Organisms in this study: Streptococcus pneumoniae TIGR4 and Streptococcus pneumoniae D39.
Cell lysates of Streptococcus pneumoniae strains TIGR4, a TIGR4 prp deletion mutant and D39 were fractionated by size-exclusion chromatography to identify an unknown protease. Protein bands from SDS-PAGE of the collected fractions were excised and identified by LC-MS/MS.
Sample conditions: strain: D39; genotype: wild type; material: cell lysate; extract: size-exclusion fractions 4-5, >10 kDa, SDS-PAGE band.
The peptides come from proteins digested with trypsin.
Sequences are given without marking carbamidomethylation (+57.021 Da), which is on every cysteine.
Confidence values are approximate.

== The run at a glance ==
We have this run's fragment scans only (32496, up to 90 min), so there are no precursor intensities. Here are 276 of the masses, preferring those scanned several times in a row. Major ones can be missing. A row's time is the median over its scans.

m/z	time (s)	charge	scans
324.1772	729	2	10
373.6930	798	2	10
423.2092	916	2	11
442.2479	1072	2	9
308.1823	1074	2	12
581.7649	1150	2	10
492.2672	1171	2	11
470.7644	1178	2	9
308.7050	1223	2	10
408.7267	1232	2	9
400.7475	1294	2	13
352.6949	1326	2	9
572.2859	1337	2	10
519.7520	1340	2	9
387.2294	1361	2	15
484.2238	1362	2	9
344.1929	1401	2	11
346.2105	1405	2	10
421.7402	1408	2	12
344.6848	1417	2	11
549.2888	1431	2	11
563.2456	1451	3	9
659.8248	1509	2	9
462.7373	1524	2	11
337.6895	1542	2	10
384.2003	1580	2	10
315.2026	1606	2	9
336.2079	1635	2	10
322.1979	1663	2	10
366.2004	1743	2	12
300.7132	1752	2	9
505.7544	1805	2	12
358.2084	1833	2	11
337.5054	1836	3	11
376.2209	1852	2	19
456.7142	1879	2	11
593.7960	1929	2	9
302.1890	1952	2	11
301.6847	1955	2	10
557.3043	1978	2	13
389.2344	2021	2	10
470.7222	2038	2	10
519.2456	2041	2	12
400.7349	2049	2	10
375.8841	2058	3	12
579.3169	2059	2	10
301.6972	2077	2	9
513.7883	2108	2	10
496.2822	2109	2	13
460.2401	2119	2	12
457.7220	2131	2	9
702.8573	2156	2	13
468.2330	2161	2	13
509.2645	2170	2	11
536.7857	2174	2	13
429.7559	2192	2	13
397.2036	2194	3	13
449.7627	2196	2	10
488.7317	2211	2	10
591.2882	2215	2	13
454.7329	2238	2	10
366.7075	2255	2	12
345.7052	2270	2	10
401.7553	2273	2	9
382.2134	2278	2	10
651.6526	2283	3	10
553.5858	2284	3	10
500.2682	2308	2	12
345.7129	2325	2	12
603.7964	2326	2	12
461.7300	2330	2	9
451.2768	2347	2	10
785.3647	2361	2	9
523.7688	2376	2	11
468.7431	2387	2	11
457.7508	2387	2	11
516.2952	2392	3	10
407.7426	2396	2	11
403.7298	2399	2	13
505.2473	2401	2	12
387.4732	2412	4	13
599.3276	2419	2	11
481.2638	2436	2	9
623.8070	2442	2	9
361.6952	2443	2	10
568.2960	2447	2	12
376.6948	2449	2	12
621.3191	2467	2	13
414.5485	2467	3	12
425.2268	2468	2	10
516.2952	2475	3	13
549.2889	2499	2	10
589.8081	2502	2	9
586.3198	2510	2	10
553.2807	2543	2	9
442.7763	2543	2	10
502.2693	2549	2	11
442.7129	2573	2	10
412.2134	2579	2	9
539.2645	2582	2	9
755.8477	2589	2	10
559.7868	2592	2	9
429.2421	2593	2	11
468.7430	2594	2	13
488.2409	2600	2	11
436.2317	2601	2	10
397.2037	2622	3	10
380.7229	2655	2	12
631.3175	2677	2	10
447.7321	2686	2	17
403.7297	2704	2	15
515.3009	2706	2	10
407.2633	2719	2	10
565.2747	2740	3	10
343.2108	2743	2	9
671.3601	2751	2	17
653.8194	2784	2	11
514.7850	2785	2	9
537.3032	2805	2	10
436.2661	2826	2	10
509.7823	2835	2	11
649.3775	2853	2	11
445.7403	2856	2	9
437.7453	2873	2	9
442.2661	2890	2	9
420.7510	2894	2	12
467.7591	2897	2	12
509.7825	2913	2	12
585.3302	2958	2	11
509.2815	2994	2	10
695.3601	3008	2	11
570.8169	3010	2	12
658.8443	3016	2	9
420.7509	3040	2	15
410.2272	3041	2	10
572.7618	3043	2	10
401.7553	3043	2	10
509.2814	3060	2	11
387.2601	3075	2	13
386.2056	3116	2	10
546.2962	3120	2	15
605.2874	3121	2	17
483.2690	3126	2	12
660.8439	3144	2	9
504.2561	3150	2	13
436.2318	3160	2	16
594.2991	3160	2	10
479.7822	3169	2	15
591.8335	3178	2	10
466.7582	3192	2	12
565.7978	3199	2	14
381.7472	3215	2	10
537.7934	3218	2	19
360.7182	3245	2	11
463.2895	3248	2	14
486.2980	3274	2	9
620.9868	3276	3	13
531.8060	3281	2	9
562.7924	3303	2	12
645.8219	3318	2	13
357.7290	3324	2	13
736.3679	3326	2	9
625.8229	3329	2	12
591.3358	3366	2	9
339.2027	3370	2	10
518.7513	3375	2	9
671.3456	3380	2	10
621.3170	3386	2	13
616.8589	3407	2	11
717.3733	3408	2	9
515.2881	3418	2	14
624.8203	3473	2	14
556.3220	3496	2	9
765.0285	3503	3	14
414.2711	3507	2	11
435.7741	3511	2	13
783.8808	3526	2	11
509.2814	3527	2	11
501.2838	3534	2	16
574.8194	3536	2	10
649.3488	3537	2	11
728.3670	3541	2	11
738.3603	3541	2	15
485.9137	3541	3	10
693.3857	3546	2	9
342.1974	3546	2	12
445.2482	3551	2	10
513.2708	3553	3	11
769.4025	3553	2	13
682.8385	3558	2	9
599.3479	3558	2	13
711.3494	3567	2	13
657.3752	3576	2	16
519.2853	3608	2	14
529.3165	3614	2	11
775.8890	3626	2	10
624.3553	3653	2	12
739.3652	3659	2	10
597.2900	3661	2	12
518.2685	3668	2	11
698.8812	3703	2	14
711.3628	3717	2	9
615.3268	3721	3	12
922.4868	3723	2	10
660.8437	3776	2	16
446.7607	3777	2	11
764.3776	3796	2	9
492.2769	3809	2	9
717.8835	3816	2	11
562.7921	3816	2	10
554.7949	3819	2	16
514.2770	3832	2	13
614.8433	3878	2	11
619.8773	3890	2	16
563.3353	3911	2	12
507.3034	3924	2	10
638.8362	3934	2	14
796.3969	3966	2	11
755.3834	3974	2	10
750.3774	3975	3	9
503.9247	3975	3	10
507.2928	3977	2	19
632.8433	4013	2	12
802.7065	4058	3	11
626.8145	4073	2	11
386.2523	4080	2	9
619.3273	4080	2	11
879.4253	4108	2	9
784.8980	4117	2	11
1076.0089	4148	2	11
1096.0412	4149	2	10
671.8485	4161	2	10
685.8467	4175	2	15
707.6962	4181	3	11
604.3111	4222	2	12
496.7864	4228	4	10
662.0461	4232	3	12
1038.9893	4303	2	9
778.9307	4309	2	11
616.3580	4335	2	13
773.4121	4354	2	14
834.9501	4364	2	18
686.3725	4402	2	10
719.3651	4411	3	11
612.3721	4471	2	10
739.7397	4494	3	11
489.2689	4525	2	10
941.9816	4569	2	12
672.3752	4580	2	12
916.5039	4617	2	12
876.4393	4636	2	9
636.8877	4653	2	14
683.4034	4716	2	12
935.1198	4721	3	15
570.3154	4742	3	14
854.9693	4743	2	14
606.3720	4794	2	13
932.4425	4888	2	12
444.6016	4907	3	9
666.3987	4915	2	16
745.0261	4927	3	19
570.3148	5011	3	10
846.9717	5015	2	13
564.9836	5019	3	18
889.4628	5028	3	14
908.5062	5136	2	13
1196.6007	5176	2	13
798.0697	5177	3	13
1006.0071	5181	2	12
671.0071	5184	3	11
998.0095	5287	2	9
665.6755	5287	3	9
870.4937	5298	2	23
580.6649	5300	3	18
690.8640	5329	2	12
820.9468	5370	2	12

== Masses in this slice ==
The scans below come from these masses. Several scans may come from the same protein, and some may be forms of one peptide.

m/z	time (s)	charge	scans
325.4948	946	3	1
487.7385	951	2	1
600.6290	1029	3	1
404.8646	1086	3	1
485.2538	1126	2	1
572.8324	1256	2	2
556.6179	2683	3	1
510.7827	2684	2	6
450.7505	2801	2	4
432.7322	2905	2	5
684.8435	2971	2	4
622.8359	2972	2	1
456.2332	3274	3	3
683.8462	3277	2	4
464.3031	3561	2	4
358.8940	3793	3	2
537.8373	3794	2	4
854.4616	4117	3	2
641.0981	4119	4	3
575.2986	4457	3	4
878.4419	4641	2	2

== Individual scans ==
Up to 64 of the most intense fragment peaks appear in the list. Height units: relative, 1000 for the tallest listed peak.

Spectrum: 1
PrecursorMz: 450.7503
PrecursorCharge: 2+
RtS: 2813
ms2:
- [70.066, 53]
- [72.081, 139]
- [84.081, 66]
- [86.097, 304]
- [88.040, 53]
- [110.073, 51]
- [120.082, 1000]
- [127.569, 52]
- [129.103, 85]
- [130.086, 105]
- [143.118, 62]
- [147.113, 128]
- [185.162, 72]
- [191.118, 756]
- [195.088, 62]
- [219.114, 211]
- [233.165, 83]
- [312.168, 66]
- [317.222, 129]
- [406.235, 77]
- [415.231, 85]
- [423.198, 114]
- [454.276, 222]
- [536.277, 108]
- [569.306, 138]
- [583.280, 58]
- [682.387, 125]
Best hit: AFLDHGLK
Chance of being right: 99%
Source protein: DNA-directed RNA polymerase subunit beta (rpoB, Q97NQ7)
Ion assignments: 84.081 is immonium K-NH3, 86.097 is immonium L/I, 88.040 is immonium D, 110.073 is immonium H, 120.082 is immonium F, 129.103 is y1-H2O, 130.086 is y1-NH3, 147.113 is y1, 191.118 is a2, 195.088 is int(HG), 219.114 is b2, 317.222 is y3, 415.231 is y7++, 423.198 is int(LDHG), 454.276 is y4, 569.306 is y5, 682.387 is y6

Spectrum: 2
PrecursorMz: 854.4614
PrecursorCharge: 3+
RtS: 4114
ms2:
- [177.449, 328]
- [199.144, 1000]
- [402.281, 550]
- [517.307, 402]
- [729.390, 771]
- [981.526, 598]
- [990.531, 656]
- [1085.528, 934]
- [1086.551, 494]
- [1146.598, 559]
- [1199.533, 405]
Best hit: VVAPTDPDRVVTIIGNANPDDKVR
Chance of being right: 90%
Source protein: a variant or close relative of DNA-directed RNA polymerase subunit beta (rpoB, Q97NQ7)
Ion assignments: 199.144 is b2, 402.281 is y3, 517.307 is y4, 729.390 is y6, 981.526 is y18-NH3++, 1085.528 is y10, 1146.598 is y21++

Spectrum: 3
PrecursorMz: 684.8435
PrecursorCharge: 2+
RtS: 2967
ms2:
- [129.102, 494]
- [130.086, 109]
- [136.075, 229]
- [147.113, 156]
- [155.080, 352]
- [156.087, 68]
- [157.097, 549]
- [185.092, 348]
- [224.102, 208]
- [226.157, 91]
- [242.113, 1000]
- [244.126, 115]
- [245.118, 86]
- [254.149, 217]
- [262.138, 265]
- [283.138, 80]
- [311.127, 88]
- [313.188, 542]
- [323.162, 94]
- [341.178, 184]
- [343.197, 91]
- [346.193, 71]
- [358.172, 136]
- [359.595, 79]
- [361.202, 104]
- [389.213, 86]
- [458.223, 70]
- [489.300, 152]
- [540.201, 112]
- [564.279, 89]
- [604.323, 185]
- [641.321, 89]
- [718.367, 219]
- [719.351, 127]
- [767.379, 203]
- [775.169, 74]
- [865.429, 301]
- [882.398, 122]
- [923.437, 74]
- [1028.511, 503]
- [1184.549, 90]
Best hit: SPGVYFNDKVDK
Chance of being right: 99%
Source protein: DNA-directed RNA polymerase subunit beta (rpoB, Q97NQ7)
Ion assignments: 129.102 is y1-H2O, 130.086 is y1-NH3, 136.075 is immonium Y, 147.113 is y1, 155.080 is int(PG), 157.097 is a2, 185.092 is b2, 224.102 is b3-H2O, 242.113 is b3, 244.126 is y2-H2O, 245.118 is y2-NH3, 254.149 is int(PGV), 262.138 is y2, 341.178 is b4, 343.197 is y3-H2O, 358.172 is int(NDK), 361.202 is y3, 458.223 is int(DKVD), 489.300 is y4, 540.201 is int(YFND), 564.279 is y9++, 604.323 is y5, 641.321 is y11++, 718.367 is y6, 865.429 is y7, 1028.511 is y8

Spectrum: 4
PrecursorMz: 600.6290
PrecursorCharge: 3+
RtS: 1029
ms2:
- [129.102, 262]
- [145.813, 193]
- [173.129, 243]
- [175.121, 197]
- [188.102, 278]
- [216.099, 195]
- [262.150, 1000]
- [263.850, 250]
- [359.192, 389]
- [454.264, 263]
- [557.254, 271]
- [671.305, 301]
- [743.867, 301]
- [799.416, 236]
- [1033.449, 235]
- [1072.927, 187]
Best hit: NTVEKDIHKNPM(ox)DSR
Chance of being right: 60%
Other contenders: none of these (confidence 40%)
Source protein: DNA-directed RNA polymerase subunit beta (rpoB, Q97NQ7), if the peptide is right
Ion assignments: 175.121 is y1, 188.102 is a2, 216.099 is b2, 262.150 is y2

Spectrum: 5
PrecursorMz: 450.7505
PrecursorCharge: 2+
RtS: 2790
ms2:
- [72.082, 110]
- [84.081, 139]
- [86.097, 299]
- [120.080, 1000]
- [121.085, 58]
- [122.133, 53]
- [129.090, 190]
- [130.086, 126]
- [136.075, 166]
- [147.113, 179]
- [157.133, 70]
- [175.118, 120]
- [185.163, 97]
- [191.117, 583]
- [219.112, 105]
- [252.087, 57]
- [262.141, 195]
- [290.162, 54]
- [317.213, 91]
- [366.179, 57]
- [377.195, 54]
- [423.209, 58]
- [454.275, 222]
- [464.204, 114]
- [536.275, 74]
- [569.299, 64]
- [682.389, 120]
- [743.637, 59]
Same precursor as scan 1 and at about the same time. The peaks in common include that scan's b2, y1, y3, y4, y5 and y6.
Best hit: AFLDHGLK
Chance of being right: 99%
Source protein: DNA-directed RNA polymerase subunit beta (rpoB, Q97NQ7)
Ion assignments: 84.081 is immonium K-NH3, 86.097 is immonium L/I, 120.080 is immonium F, 121.085 is immonium F isotope, 130.086 is y1-NH3, 147.113 is y1, 191.117 is a2, 219.112 is b2, 317.213 is y3, 454.275 is y4, 569.299 is y5, 682.389 is y6

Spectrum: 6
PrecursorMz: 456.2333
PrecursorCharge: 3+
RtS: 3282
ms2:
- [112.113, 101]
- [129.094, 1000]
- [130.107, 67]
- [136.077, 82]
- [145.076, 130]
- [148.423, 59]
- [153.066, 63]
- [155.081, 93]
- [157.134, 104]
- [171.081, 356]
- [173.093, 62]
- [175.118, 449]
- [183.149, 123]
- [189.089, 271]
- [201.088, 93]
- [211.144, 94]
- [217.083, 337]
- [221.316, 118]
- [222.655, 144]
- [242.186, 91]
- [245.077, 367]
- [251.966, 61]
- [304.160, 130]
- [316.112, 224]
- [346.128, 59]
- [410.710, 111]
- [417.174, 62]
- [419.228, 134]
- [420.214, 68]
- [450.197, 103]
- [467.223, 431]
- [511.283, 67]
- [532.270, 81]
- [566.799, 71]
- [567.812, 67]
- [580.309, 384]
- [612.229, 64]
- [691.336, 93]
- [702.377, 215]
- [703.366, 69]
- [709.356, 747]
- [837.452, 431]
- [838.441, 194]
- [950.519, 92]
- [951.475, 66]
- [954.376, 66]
Best hit: TDEALKEIYER
Chance of being right: 99%
Source protein: DNA-directed RNA polymerase subunit beta (rpoB, Q97NQ7)
Ion assignments: 136.077 is immonium Y, 173.093 is int(EA-CO), 175.118 is y1, 189.089 is a2, 201.088 is int(EA), 217.083 is b2, 242.186 is int(LK), 245.077 is int(DE), 304.160 is y2, 316.112 is int(DEA), 346.128 is b3, 410.710 is y6-NH3++, 419.228 is y6++, 450.197 is y3-NH3, 467.223 is y3, 511.283 is y8++, 532.270 is b9++, 566.799 is y9-H2O++, 580.309 is y4, 691.336 is y5-H2O, 709.356 is y5, 837.452 is y6, 950.519 is y7

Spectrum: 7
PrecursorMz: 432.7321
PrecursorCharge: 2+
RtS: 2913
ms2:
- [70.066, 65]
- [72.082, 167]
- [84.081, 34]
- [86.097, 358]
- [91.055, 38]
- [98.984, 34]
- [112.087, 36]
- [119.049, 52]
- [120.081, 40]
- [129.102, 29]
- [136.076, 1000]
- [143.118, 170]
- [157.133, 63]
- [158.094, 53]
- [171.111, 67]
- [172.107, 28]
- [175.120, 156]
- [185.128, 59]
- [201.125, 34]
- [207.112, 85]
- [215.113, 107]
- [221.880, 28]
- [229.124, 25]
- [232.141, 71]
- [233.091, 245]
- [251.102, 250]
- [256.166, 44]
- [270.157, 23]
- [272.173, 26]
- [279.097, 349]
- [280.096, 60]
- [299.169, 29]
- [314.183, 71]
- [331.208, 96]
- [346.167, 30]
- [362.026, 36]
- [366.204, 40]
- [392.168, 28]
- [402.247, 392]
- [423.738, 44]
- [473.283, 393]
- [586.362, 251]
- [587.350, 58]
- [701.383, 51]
Best hit: YDLAAVGR
Chance of being right: 99%
Source protein: DNA-directed RNA polymerase subunit beta (rpoB, Q97NQ7)
Ion assignments: 72.082 is immonium V, 86.097 is immonium L/I, 112.087 is immonium R-NH3, 136.076 is immonium Y, 143.118 is int(AV-CO), 157.133 is int(LA-CO), 158.094 is y1-NH3, 171.111 is int(AV), 175.120 is y1, 185.128 is int(LA), 215.113 is y2-NH3, 232.141 is y2, 251.102 is a2, 256.166 is int(LAA), 279.097 is b2, 299.169 is int(AAVG), 314.183 is y3-NH3, 331.208 is y3, 402.247 is y4, 473.283 is y5, 586.362 is y6, 701.383 is y7

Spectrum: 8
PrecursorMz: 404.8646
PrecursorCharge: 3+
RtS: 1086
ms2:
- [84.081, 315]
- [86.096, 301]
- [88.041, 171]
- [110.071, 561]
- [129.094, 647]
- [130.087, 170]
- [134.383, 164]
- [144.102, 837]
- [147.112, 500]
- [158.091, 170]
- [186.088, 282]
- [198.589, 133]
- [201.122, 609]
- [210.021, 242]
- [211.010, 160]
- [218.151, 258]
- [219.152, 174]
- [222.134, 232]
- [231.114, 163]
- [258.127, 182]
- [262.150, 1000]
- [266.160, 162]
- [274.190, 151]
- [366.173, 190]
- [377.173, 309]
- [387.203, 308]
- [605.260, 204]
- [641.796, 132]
Best hit: DIHKNPMDSR
Chance of being right: 90%
Source protein: DNA-directed RNA polymerase subunit beta (rpoB, Q97NQ7)
Ion assignments: 84.081 is immonium K-NH3, 86.096 is immonium L/I, 88.041 is a1, 110.071 is immonium H, 158.091 is y1-NH3, 201.122 is a2, 262.150 is y2, 266.160 is int(HK), 366.173 is b3, 377.173 is y3, 605.260 is y5

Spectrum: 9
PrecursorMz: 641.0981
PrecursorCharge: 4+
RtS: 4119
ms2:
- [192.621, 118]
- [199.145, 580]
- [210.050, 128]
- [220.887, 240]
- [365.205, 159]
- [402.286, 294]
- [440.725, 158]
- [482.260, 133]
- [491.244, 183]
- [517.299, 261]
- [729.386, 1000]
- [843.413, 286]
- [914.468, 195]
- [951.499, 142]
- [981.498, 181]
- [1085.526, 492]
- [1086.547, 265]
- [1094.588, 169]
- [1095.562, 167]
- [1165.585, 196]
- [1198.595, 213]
The same neutral mass as scan 2, at another charge and at about the same time. The peaks in common include that scan's b2, y3, y4, y6 and y10.
Best hit: VVAPTDPDRVVTIIGNANPDDKVR
Chance of being right: 90%
Source protein: a variant or close relative of DNA-directed RNA polymerase subunit beta (rpoB, Q97NQ7)
Ion assignments: 199.145 is b2, 365.205 is y6++, 402.286 is y3, 517.299 is y4, 729.386 is y6, 914.468 is y8, 951.499 is b9, 1085.526 is y10, 1198.595 is y11

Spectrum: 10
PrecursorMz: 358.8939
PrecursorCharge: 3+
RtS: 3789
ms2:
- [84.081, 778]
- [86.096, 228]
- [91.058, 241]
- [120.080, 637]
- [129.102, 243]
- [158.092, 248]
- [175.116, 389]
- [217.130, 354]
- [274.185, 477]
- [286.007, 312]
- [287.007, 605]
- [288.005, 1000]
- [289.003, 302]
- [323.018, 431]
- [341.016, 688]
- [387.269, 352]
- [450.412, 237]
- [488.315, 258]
Best hit: KIPFTTLVR
Chance of being right: 99%
Source protein: DNA-directed RNA polymerase subunit beta (rpoB, Q97NQ7)
Ion assignments: 84.081 is immonium K-NH3, 86.096 is immonium L/I, 120.080 is immonium F, 158.092 is y1-NH3, 175.116 is y1, 274.185 is y2, 387.269 is y3, 488.315 is y4

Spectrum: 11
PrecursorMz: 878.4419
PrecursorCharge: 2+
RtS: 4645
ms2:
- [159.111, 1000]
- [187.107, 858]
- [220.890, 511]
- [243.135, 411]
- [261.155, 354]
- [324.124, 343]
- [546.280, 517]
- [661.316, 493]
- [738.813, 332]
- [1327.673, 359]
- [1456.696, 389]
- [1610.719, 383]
Best hit: SVIESIESHLDGDLNK
Chance of being right: 90%
Source protein: DNA-directed RNA polymerase subunit beta (rpoB, Q97NQ7)
Ion assignments: 159.111 is a2, 187.107 is b2, 243.135 is int(IE), 261.155 is y2, 546.280 is y5, 661.316 is y6, 1327.673 is y12, 1456.696 is y13

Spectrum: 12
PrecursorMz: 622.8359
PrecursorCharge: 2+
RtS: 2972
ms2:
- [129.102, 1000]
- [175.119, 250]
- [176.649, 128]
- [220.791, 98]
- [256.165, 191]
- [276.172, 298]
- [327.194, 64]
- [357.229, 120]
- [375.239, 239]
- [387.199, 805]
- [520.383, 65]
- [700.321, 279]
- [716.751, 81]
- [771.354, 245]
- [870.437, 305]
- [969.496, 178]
Best hit: FKVVAPTDPDR
Chance of being right: 99%
Source protein: a variant or close relative of DNA-directed RNA polymerase subunit beta (rpoB, Q97NQ7)
Ion assignments: 175.119 is y1, 276.172 is b2, 357.229 is b3-H2O, 375.239 is b3, 387.199 is y3, 700.321 is y6, 771.354 is y7, 870.437 is y8, 969.496 is y9

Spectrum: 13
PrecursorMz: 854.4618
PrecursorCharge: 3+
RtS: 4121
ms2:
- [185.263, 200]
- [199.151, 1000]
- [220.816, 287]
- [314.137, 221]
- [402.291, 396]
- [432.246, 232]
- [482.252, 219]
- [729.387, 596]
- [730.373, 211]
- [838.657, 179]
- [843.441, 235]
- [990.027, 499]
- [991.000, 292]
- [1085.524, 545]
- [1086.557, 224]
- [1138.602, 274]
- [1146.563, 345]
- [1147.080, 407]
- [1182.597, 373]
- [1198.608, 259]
Same neutral mass as scan 9, in a different charge state and at about the same time. The peaks in common include that scan's y6, y10 and y11.
Best hit: VVAPTDPDRVVTIIGNANPDDKVR
Chance of being right: 60%
Other contenders: none of these (confidence 40%)
Source protein: a variant or close relative of DNA-directed RNA polymerase subunit beta (rpoB, Q97NQ7), if the peptide is right
Ion assignments: 729.387 is y6, 990.027 is y18++, 1085.524 is y10, 1198.608 is y11

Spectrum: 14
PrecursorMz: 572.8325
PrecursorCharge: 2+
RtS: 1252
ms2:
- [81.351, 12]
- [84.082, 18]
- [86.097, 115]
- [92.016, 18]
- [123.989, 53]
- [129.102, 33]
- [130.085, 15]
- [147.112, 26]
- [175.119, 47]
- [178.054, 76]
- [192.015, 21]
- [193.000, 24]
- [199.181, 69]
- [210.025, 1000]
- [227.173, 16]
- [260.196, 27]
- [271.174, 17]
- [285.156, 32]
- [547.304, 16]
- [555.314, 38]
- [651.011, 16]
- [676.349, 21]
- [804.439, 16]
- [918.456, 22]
Best hit: LINKETGEIK
Chance of being right: 99%
Source protein: a variant or close relative of DNA-directed RNA polymerase subunit beta (rpoB, Q97NQ7)
Ion assignments: 84.082 is immonium K-NH3, 86.097 is immonium L/I, 129.102 is y1-H2O, 130.085 is y1-NH3, 147.112 is y1, 199.181 is a2, 227.173 is b2, 260.196 is y2, 547.304 is y5, 676.349 is y6, 804.439 is y7

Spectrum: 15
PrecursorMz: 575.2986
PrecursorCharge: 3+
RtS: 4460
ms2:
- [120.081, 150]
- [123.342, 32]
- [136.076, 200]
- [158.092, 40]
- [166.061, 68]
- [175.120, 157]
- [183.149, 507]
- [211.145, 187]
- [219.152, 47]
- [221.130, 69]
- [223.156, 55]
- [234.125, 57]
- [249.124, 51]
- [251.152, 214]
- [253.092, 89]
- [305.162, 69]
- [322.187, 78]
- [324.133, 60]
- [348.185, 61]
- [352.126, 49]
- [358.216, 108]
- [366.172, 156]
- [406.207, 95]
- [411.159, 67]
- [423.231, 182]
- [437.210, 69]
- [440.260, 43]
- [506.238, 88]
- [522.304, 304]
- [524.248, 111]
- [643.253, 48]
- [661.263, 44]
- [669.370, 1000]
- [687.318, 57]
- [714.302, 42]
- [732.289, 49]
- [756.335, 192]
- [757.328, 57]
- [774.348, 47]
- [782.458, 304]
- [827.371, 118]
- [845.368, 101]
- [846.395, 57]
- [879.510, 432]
Best hit: IHDASYSAPIFVTFR
Chance of being right: 99%
Source protein: DNA-directed RNA polymerase subunit beta (rpoB, Q97NQ7)
Ion assignments: 120.081 is immonium F, 136.076 is immonium Y, 158.092 is y1-NH3, 175.120 is y1, 183.149 is int(PI-CO), 211.145 is int(PI), 221.130 is int(TF-CO), 223.156 is a2, 249.124 is int(TF), 251.152 is b2, 253.092 is int(HD), 305.162 is y2-NH3, 322.187 is y2, 324.133 is int(HDA), 366.172 is b3, 406.207 is y3-NH3, 423.231 is y3, 437.210 is b4, 440.260 is y7++, 506.238 is b5-H2O, 522.304 is y4, 524.248 is b5, 669.370 is y5, 687.318 is b6, 756.335 is b7-H2O, 774.348 is b7, 782.458 is y6, 827.371 is b8-H2O, 845.368 is b8, 879.510 is y7

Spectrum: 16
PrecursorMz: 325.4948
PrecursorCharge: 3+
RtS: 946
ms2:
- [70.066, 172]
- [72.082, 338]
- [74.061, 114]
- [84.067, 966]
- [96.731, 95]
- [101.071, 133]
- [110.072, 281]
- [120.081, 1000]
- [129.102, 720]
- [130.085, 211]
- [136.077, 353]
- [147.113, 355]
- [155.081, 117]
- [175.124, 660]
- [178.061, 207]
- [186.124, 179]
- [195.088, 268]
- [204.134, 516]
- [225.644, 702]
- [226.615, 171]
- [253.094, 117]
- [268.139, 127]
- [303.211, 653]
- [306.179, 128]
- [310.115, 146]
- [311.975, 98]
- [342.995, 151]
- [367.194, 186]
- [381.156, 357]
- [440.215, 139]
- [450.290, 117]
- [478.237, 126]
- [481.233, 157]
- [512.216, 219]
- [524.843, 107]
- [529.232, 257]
Best hit: AGHDVQYGK
Chance of being right: 98%
Source protein: DNA-directed RNA polymerase subunit beta (rpoB, Q97NQ7)
Ion assignments: 72.082 is immonium V, 74.061 is y1++, 101.071 is a2, 110.072 is immonium H, 129.102 is y1-H2O, 130.085 is y1-NH3, 136.077 is immonium Y, 147.113 is y1, 186.124 is y2-H2O, 204.134 is y2, 310.115 is int(GHD), 367.194 is y3, 381.156 is b4, 478.237 is y4-NH3

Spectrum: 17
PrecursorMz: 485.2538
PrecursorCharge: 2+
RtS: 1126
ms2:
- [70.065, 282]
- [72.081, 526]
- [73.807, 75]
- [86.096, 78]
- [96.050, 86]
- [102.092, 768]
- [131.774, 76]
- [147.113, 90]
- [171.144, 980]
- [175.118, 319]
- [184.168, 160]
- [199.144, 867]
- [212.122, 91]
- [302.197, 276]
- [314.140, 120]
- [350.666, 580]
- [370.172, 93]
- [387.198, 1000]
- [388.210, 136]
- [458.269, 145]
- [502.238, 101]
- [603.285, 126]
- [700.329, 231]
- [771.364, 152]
Against scan 12, the neutral mass is about 275.16 Da lighter. Recurring here: that scan's y1, y3, y6 and y7.
Best hit: VVAPTDPDR
Chance of being right: 99%
Source protein: a variant or close relative of DNA-directed RNA polymerase subunit beta (rpoB, Q97NQ7)
Ion assignments: 70.065 is immonium P, 72.081 is immonium V, 175.118 is y1, 199.144 is b2, 350.666 is y6++, 370.172 is y3-NH3, 387.198 is y3, 700.329 is y6, 771.364 is y7

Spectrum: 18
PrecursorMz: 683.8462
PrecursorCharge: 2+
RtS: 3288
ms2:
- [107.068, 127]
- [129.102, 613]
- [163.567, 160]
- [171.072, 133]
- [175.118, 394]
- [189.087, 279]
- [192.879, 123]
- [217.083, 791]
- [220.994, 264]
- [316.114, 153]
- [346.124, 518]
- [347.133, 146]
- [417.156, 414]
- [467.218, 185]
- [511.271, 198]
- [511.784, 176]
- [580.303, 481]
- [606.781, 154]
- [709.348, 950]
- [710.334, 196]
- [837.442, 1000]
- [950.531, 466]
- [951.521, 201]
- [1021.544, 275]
Same neutral mass as scan 6, in a different charge state and at about the same time. Recurring here: scan 6's b2, b3, y1, y3, y4, y5, y6 and y7.
Best hit: TDEALKEIYER
Chance of being right: 99%
Source protein: DNA-directed RNA polymerase subunit beta (rpoB, Q97NQ7)
Ion assignments: 175.118 is y1, 189.087 is a2, 217.083 is b2, 316.114 is int(DEA), 346.124 is b3, 417.156 is b4, 467.218 is y3, 580.303 is y4, 709.348 is y5, 837.442 is y6, 950.531 is y7, 1021.544 is y8

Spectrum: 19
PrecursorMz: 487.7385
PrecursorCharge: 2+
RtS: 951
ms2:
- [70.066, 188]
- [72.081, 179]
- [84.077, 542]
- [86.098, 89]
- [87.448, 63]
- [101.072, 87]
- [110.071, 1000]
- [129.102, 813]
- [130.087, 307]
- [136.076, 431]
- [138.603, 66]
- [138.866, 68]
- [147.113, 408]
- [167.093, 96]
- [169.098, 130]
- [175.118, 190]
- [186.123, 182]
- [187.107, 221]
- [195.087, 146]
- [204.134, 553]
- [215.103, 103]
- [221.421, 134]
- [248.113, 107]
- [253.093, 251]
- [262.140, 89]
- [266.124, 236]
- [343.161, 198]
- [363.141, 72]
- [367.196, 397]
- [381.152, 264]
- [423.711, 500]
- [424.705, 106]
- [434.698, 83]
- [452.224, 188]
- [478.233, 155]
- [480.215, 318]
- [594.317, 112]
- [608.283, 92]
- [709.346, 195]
Same neutral mass as scan 16, in a different charge state and at about the same time. Shared peaks include that scan's b4, y1, y2 and y3.
Best hit: AGHDVQYGK
Chance of being right: 99%
Source protein: DNA-directed RNA polymerase subunit beta (rpoB, Q97NQ7)
Ion assignments: 72.081 is immonium V, 101.072 is a2, 110.071 is immonium H, 129.102 is y1-H2O, 130.087 is y1-NH3, 136.076 is immonium Y, 147.113 is y1, 167.093 is int(GH-CO), 186.123 is y2-H2O, 187.107 is y2-NH3, 195.087 is int(GH), 204.134 is y2, 215.103 is int(DV), 248.113 is b3-H2O, 253.093 is int(HD), 266.124 is b3, 343.161 is int(DVQ), 363.141 is b4-H2O, 367.196 is y3, 381.152 is b4, 423.711 is y7++, 452.224 is y8++, 478.233 is y4-NH3, 480.215 is b5, 594.317 is y5, 608.283 is b6, 709.346 is y6

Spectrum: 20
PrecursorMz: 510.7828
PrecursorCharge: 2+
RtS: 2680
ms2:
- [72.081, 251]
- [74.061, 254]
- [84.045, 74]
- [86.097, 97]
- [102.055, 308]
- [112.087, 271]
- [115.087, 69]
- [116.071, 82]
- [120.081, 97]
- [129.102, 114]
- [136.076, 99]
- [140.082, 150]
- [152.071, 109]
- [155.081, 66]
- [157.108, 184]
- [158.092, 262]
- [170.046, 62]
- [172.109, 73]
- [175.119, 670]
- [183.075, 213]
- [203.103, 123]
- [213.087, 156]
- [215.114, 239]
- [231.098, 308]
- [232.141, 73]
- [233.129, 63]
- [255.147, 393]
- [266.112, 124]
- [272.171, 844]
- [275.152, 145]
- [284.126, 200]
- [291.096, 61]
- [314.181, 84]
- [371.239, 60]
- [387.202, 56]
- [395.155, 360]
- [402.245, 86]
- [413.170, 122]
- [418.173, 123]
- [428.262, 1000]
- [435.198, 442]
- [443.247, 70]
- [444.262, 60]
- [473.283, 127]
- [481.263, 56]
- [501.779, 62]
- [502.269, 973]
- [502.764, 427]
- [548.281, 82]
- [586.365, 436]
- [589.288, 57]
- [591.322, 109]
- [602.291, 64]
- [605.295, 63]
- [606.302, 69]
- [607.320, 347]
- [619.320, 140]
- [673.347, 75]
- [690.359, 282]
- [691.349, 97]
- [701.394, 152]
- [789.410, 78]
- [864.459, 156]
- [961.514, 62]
Compared with scan 7, this peptide measures about 156.10 Da heavier. The peaks in common include scan 7's y1, y2, y4, y5, y6 and y7. Shifted by that mass: that scan's b2 to 435.198 (b3 here).
Best hit: RYDLAAVGR
Chance of being right: 99%
Source protein: DNA-directed RNA polymerase subunit beta (rpoB, Q97NQ7)
Ion assignments: 72.081 is immonium V, 86.097 is immonium L/I, 112.087 is immonium R-NH3, 136.076 is immonium Y, 157.108 is y1-H2O, 158.092 is y1-NH3, 175.119 is y1, 215.114 is y2-NH3, 232.141 is y2, 314.181 is y3-NH3, 402.245 is y4, 418.173 is b3-NH3, 435.198 is b3, 473.283 is y5, 501.779 is prec-H2O++, 502.269 is prec-NH3++, 548.281 is b4, 586.365 is y6, 591.322 is a5, 602.291 is b5-NH3, 619.320 is b5, 690.359 is b6, 701.394 is y7, 864.459 is y8

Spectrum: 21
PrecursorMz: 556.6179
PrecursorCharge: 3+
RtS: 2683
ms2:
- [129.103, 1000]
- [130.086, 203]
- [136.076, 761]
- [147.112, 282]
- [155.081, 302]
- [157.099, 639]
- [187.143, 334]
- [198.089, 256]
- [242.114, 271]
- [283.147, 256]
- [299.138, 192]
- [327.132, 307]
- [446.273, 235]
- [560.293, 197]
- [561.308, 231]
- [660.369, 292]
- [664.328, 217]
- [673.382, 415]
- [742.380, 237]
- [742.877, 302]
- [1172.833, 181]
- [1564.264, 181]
Compared with scan 3, the neutral mass is about 299.16 Da heavier. Recurring here: that scan's b3 and y1. Shifted by that mass: scan 3's y2 to 561.308 (y5 here), y3 to 660.369 (y6 here).
Best hit: SPGVYFNDKVDKNGK
Chance of being right: 99%
Source protein: DNA-directed RNA polymerase subunit beta (rpoB, Q97NQ7)
Ion assignments: 129.103 is y1-H2O, 130.086 is y1-NH3, 136.076 is immonium Y, 147.112 is y1, 155.081 is int(PG), 157.099 is a2, 242.114 is b3, 446.273 is y4, 561.308 is y5, 660.369 is y6, 664.328 is y11++, 742.380 is y13++, 742.877 is y13++ isotope

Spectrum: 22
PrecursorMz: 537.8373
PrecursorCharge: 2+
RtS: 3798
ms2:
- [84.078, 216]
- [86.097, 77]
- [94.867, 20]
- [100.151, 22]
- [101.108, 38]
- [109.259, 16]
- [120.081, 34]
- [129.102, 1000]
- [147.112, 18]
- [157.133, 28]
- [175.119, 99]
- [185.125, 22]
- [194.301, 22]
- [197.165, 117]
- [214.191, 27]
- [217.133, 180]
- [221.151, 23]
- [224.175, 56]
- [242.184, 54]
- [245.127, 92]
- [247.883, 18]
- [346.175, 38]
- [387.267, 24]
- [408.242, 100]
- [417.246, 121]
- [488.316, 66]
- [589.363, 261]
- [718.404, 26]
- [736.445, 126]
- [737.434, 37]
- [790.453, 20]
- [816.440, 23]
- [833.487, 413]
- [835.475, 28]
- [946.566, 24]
Same neutral mass as scan 10, at another charge and at about the same time. The peaks in common include that scan's y1, y3 and y4.
Best hit: KIPFTTLVR
Chance of being right: 99%
Source protein: DNA-directed RNA polymerase subunit beta (rpoB, Q97NQ7)
Ion assignments: 86.097 is immonium L/I, 101.108 is a1, 120.081 is immonium F, 175.119 is y1, 214.191 is a2, 217.133 is int(PF-CO), 224.175 is b2-H2O, 242.184 is b2, 245.127 is int(PF), 346.175 is int(PFT), 387.267 is y3, 408.242 is y7-H2O++, 417.246 is y7++, 488.316 is y4, 589.363 is y5, 736.445 is y6, 833.487 is y7, 946.566 is y8

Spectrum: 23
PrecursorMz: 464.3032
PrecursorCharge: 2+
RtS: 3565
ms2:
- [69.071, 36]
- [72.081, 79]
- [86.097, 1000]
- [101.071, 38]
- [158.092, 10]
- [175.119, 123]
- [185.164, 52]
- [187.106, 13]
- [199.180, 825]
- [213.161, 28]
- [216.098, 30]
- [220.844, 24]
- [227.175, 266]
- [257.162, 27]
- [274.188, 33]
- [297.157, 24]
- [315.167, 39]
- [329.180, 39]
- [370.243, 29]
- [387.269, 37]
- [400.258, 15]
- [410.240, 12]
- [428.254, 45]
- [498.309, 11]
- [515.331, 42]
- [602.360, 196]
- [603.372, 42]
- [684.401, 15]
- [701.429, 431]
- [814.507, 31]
Best hit: IIVSQLVR
Chance of being right: 99%
Source protein: DNA-directed RNA polymerase subunit beta (rpoB, Q97NQ7)
Ion assignments: 72.081 is immonium V, 86.097 is immonium L/I, 101.071 is immonium Q, 158.092 is y1-NH3, 175.119 is y1, 185.164 is int(IV-CO), 187.106 is int(VS), 199.180 is a2, 213.161 is int(IV), 216.098 is int(SQ), 227.175 is b2, 257.162 is y2-NH3, 274.188 is y2, 297.157 is int(VSQ-H2O), 315.167 is int(VSQ), 329.180 is int(SQL), 370.243 is y3-NH3, 387.269 is y3, 498.309 is y4-NH3, 515.331 is y4, 602.360 is y5, 684.401 is y6-NH3, 701.429 is y6, 814.507 is y7

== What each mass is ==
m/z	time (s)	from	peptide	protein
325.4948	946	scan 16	AGHDVQYGK	rpoB
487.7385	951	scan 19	AGHDVQYGK	rpoB
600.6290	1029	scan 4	NTVEKDIHKNPM(ox)DSR (uncertain)	rpoB, if the peptide is right
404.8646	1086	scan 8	DIHKNPMDSR	rpoB
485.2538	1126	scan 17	VVAPTDPDR	a variant or close relative of rpoB
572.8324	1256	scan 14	LINKETGEIK	a variant or close relative of rpoB
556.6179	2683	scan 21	SPGVYFNDKVDKNGK	rpoB
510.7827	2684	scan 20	RYDLAAVGR	rpoB
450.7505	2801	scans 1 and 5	AFLDHGLK	rpoB
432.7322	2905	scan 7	YDLAAVGR	rpoB
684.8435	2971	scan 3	SPGVYFNDKVDK	rpoB
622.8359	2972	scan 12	FKVVAPTDPDR	a variant or close relative of rpoB
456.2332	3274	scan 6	TDEALKEIYER	rpoB
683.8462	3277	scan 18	TDEALKEIYER	rpoB
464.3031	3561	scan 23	IIVSQLVR	rpoB
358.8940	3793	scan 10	KIPFTTLVR	rpoB
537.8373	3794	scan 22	KIPFTTLVR	rpoB
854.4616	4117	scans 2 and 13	VVAPTDPDRVVTIIGNANPDDKVR	a variant or close relative of rpoB
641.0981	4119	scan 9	VVAPTDPDRVVTIIGNANPDDKVR	a variant or close relative of rpoB
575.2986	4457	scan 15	IHDASYSAPIFVTFR	rpoB
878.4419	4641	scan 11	SVIESIESHLDGDLNK	rpoB

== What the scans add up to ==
- Scans 1, 2, 3, 5, 6, 7, 8, 9, 10, 11, 12, 14, 15, 16, 17, 18, 19, 20, 21, 22 and 23: 16 peptides of DNA-directed RNA polymerase subunit beta (rpoB, Q97NQ7) or of its close relatives. Scans 4 and 13 may belong here too.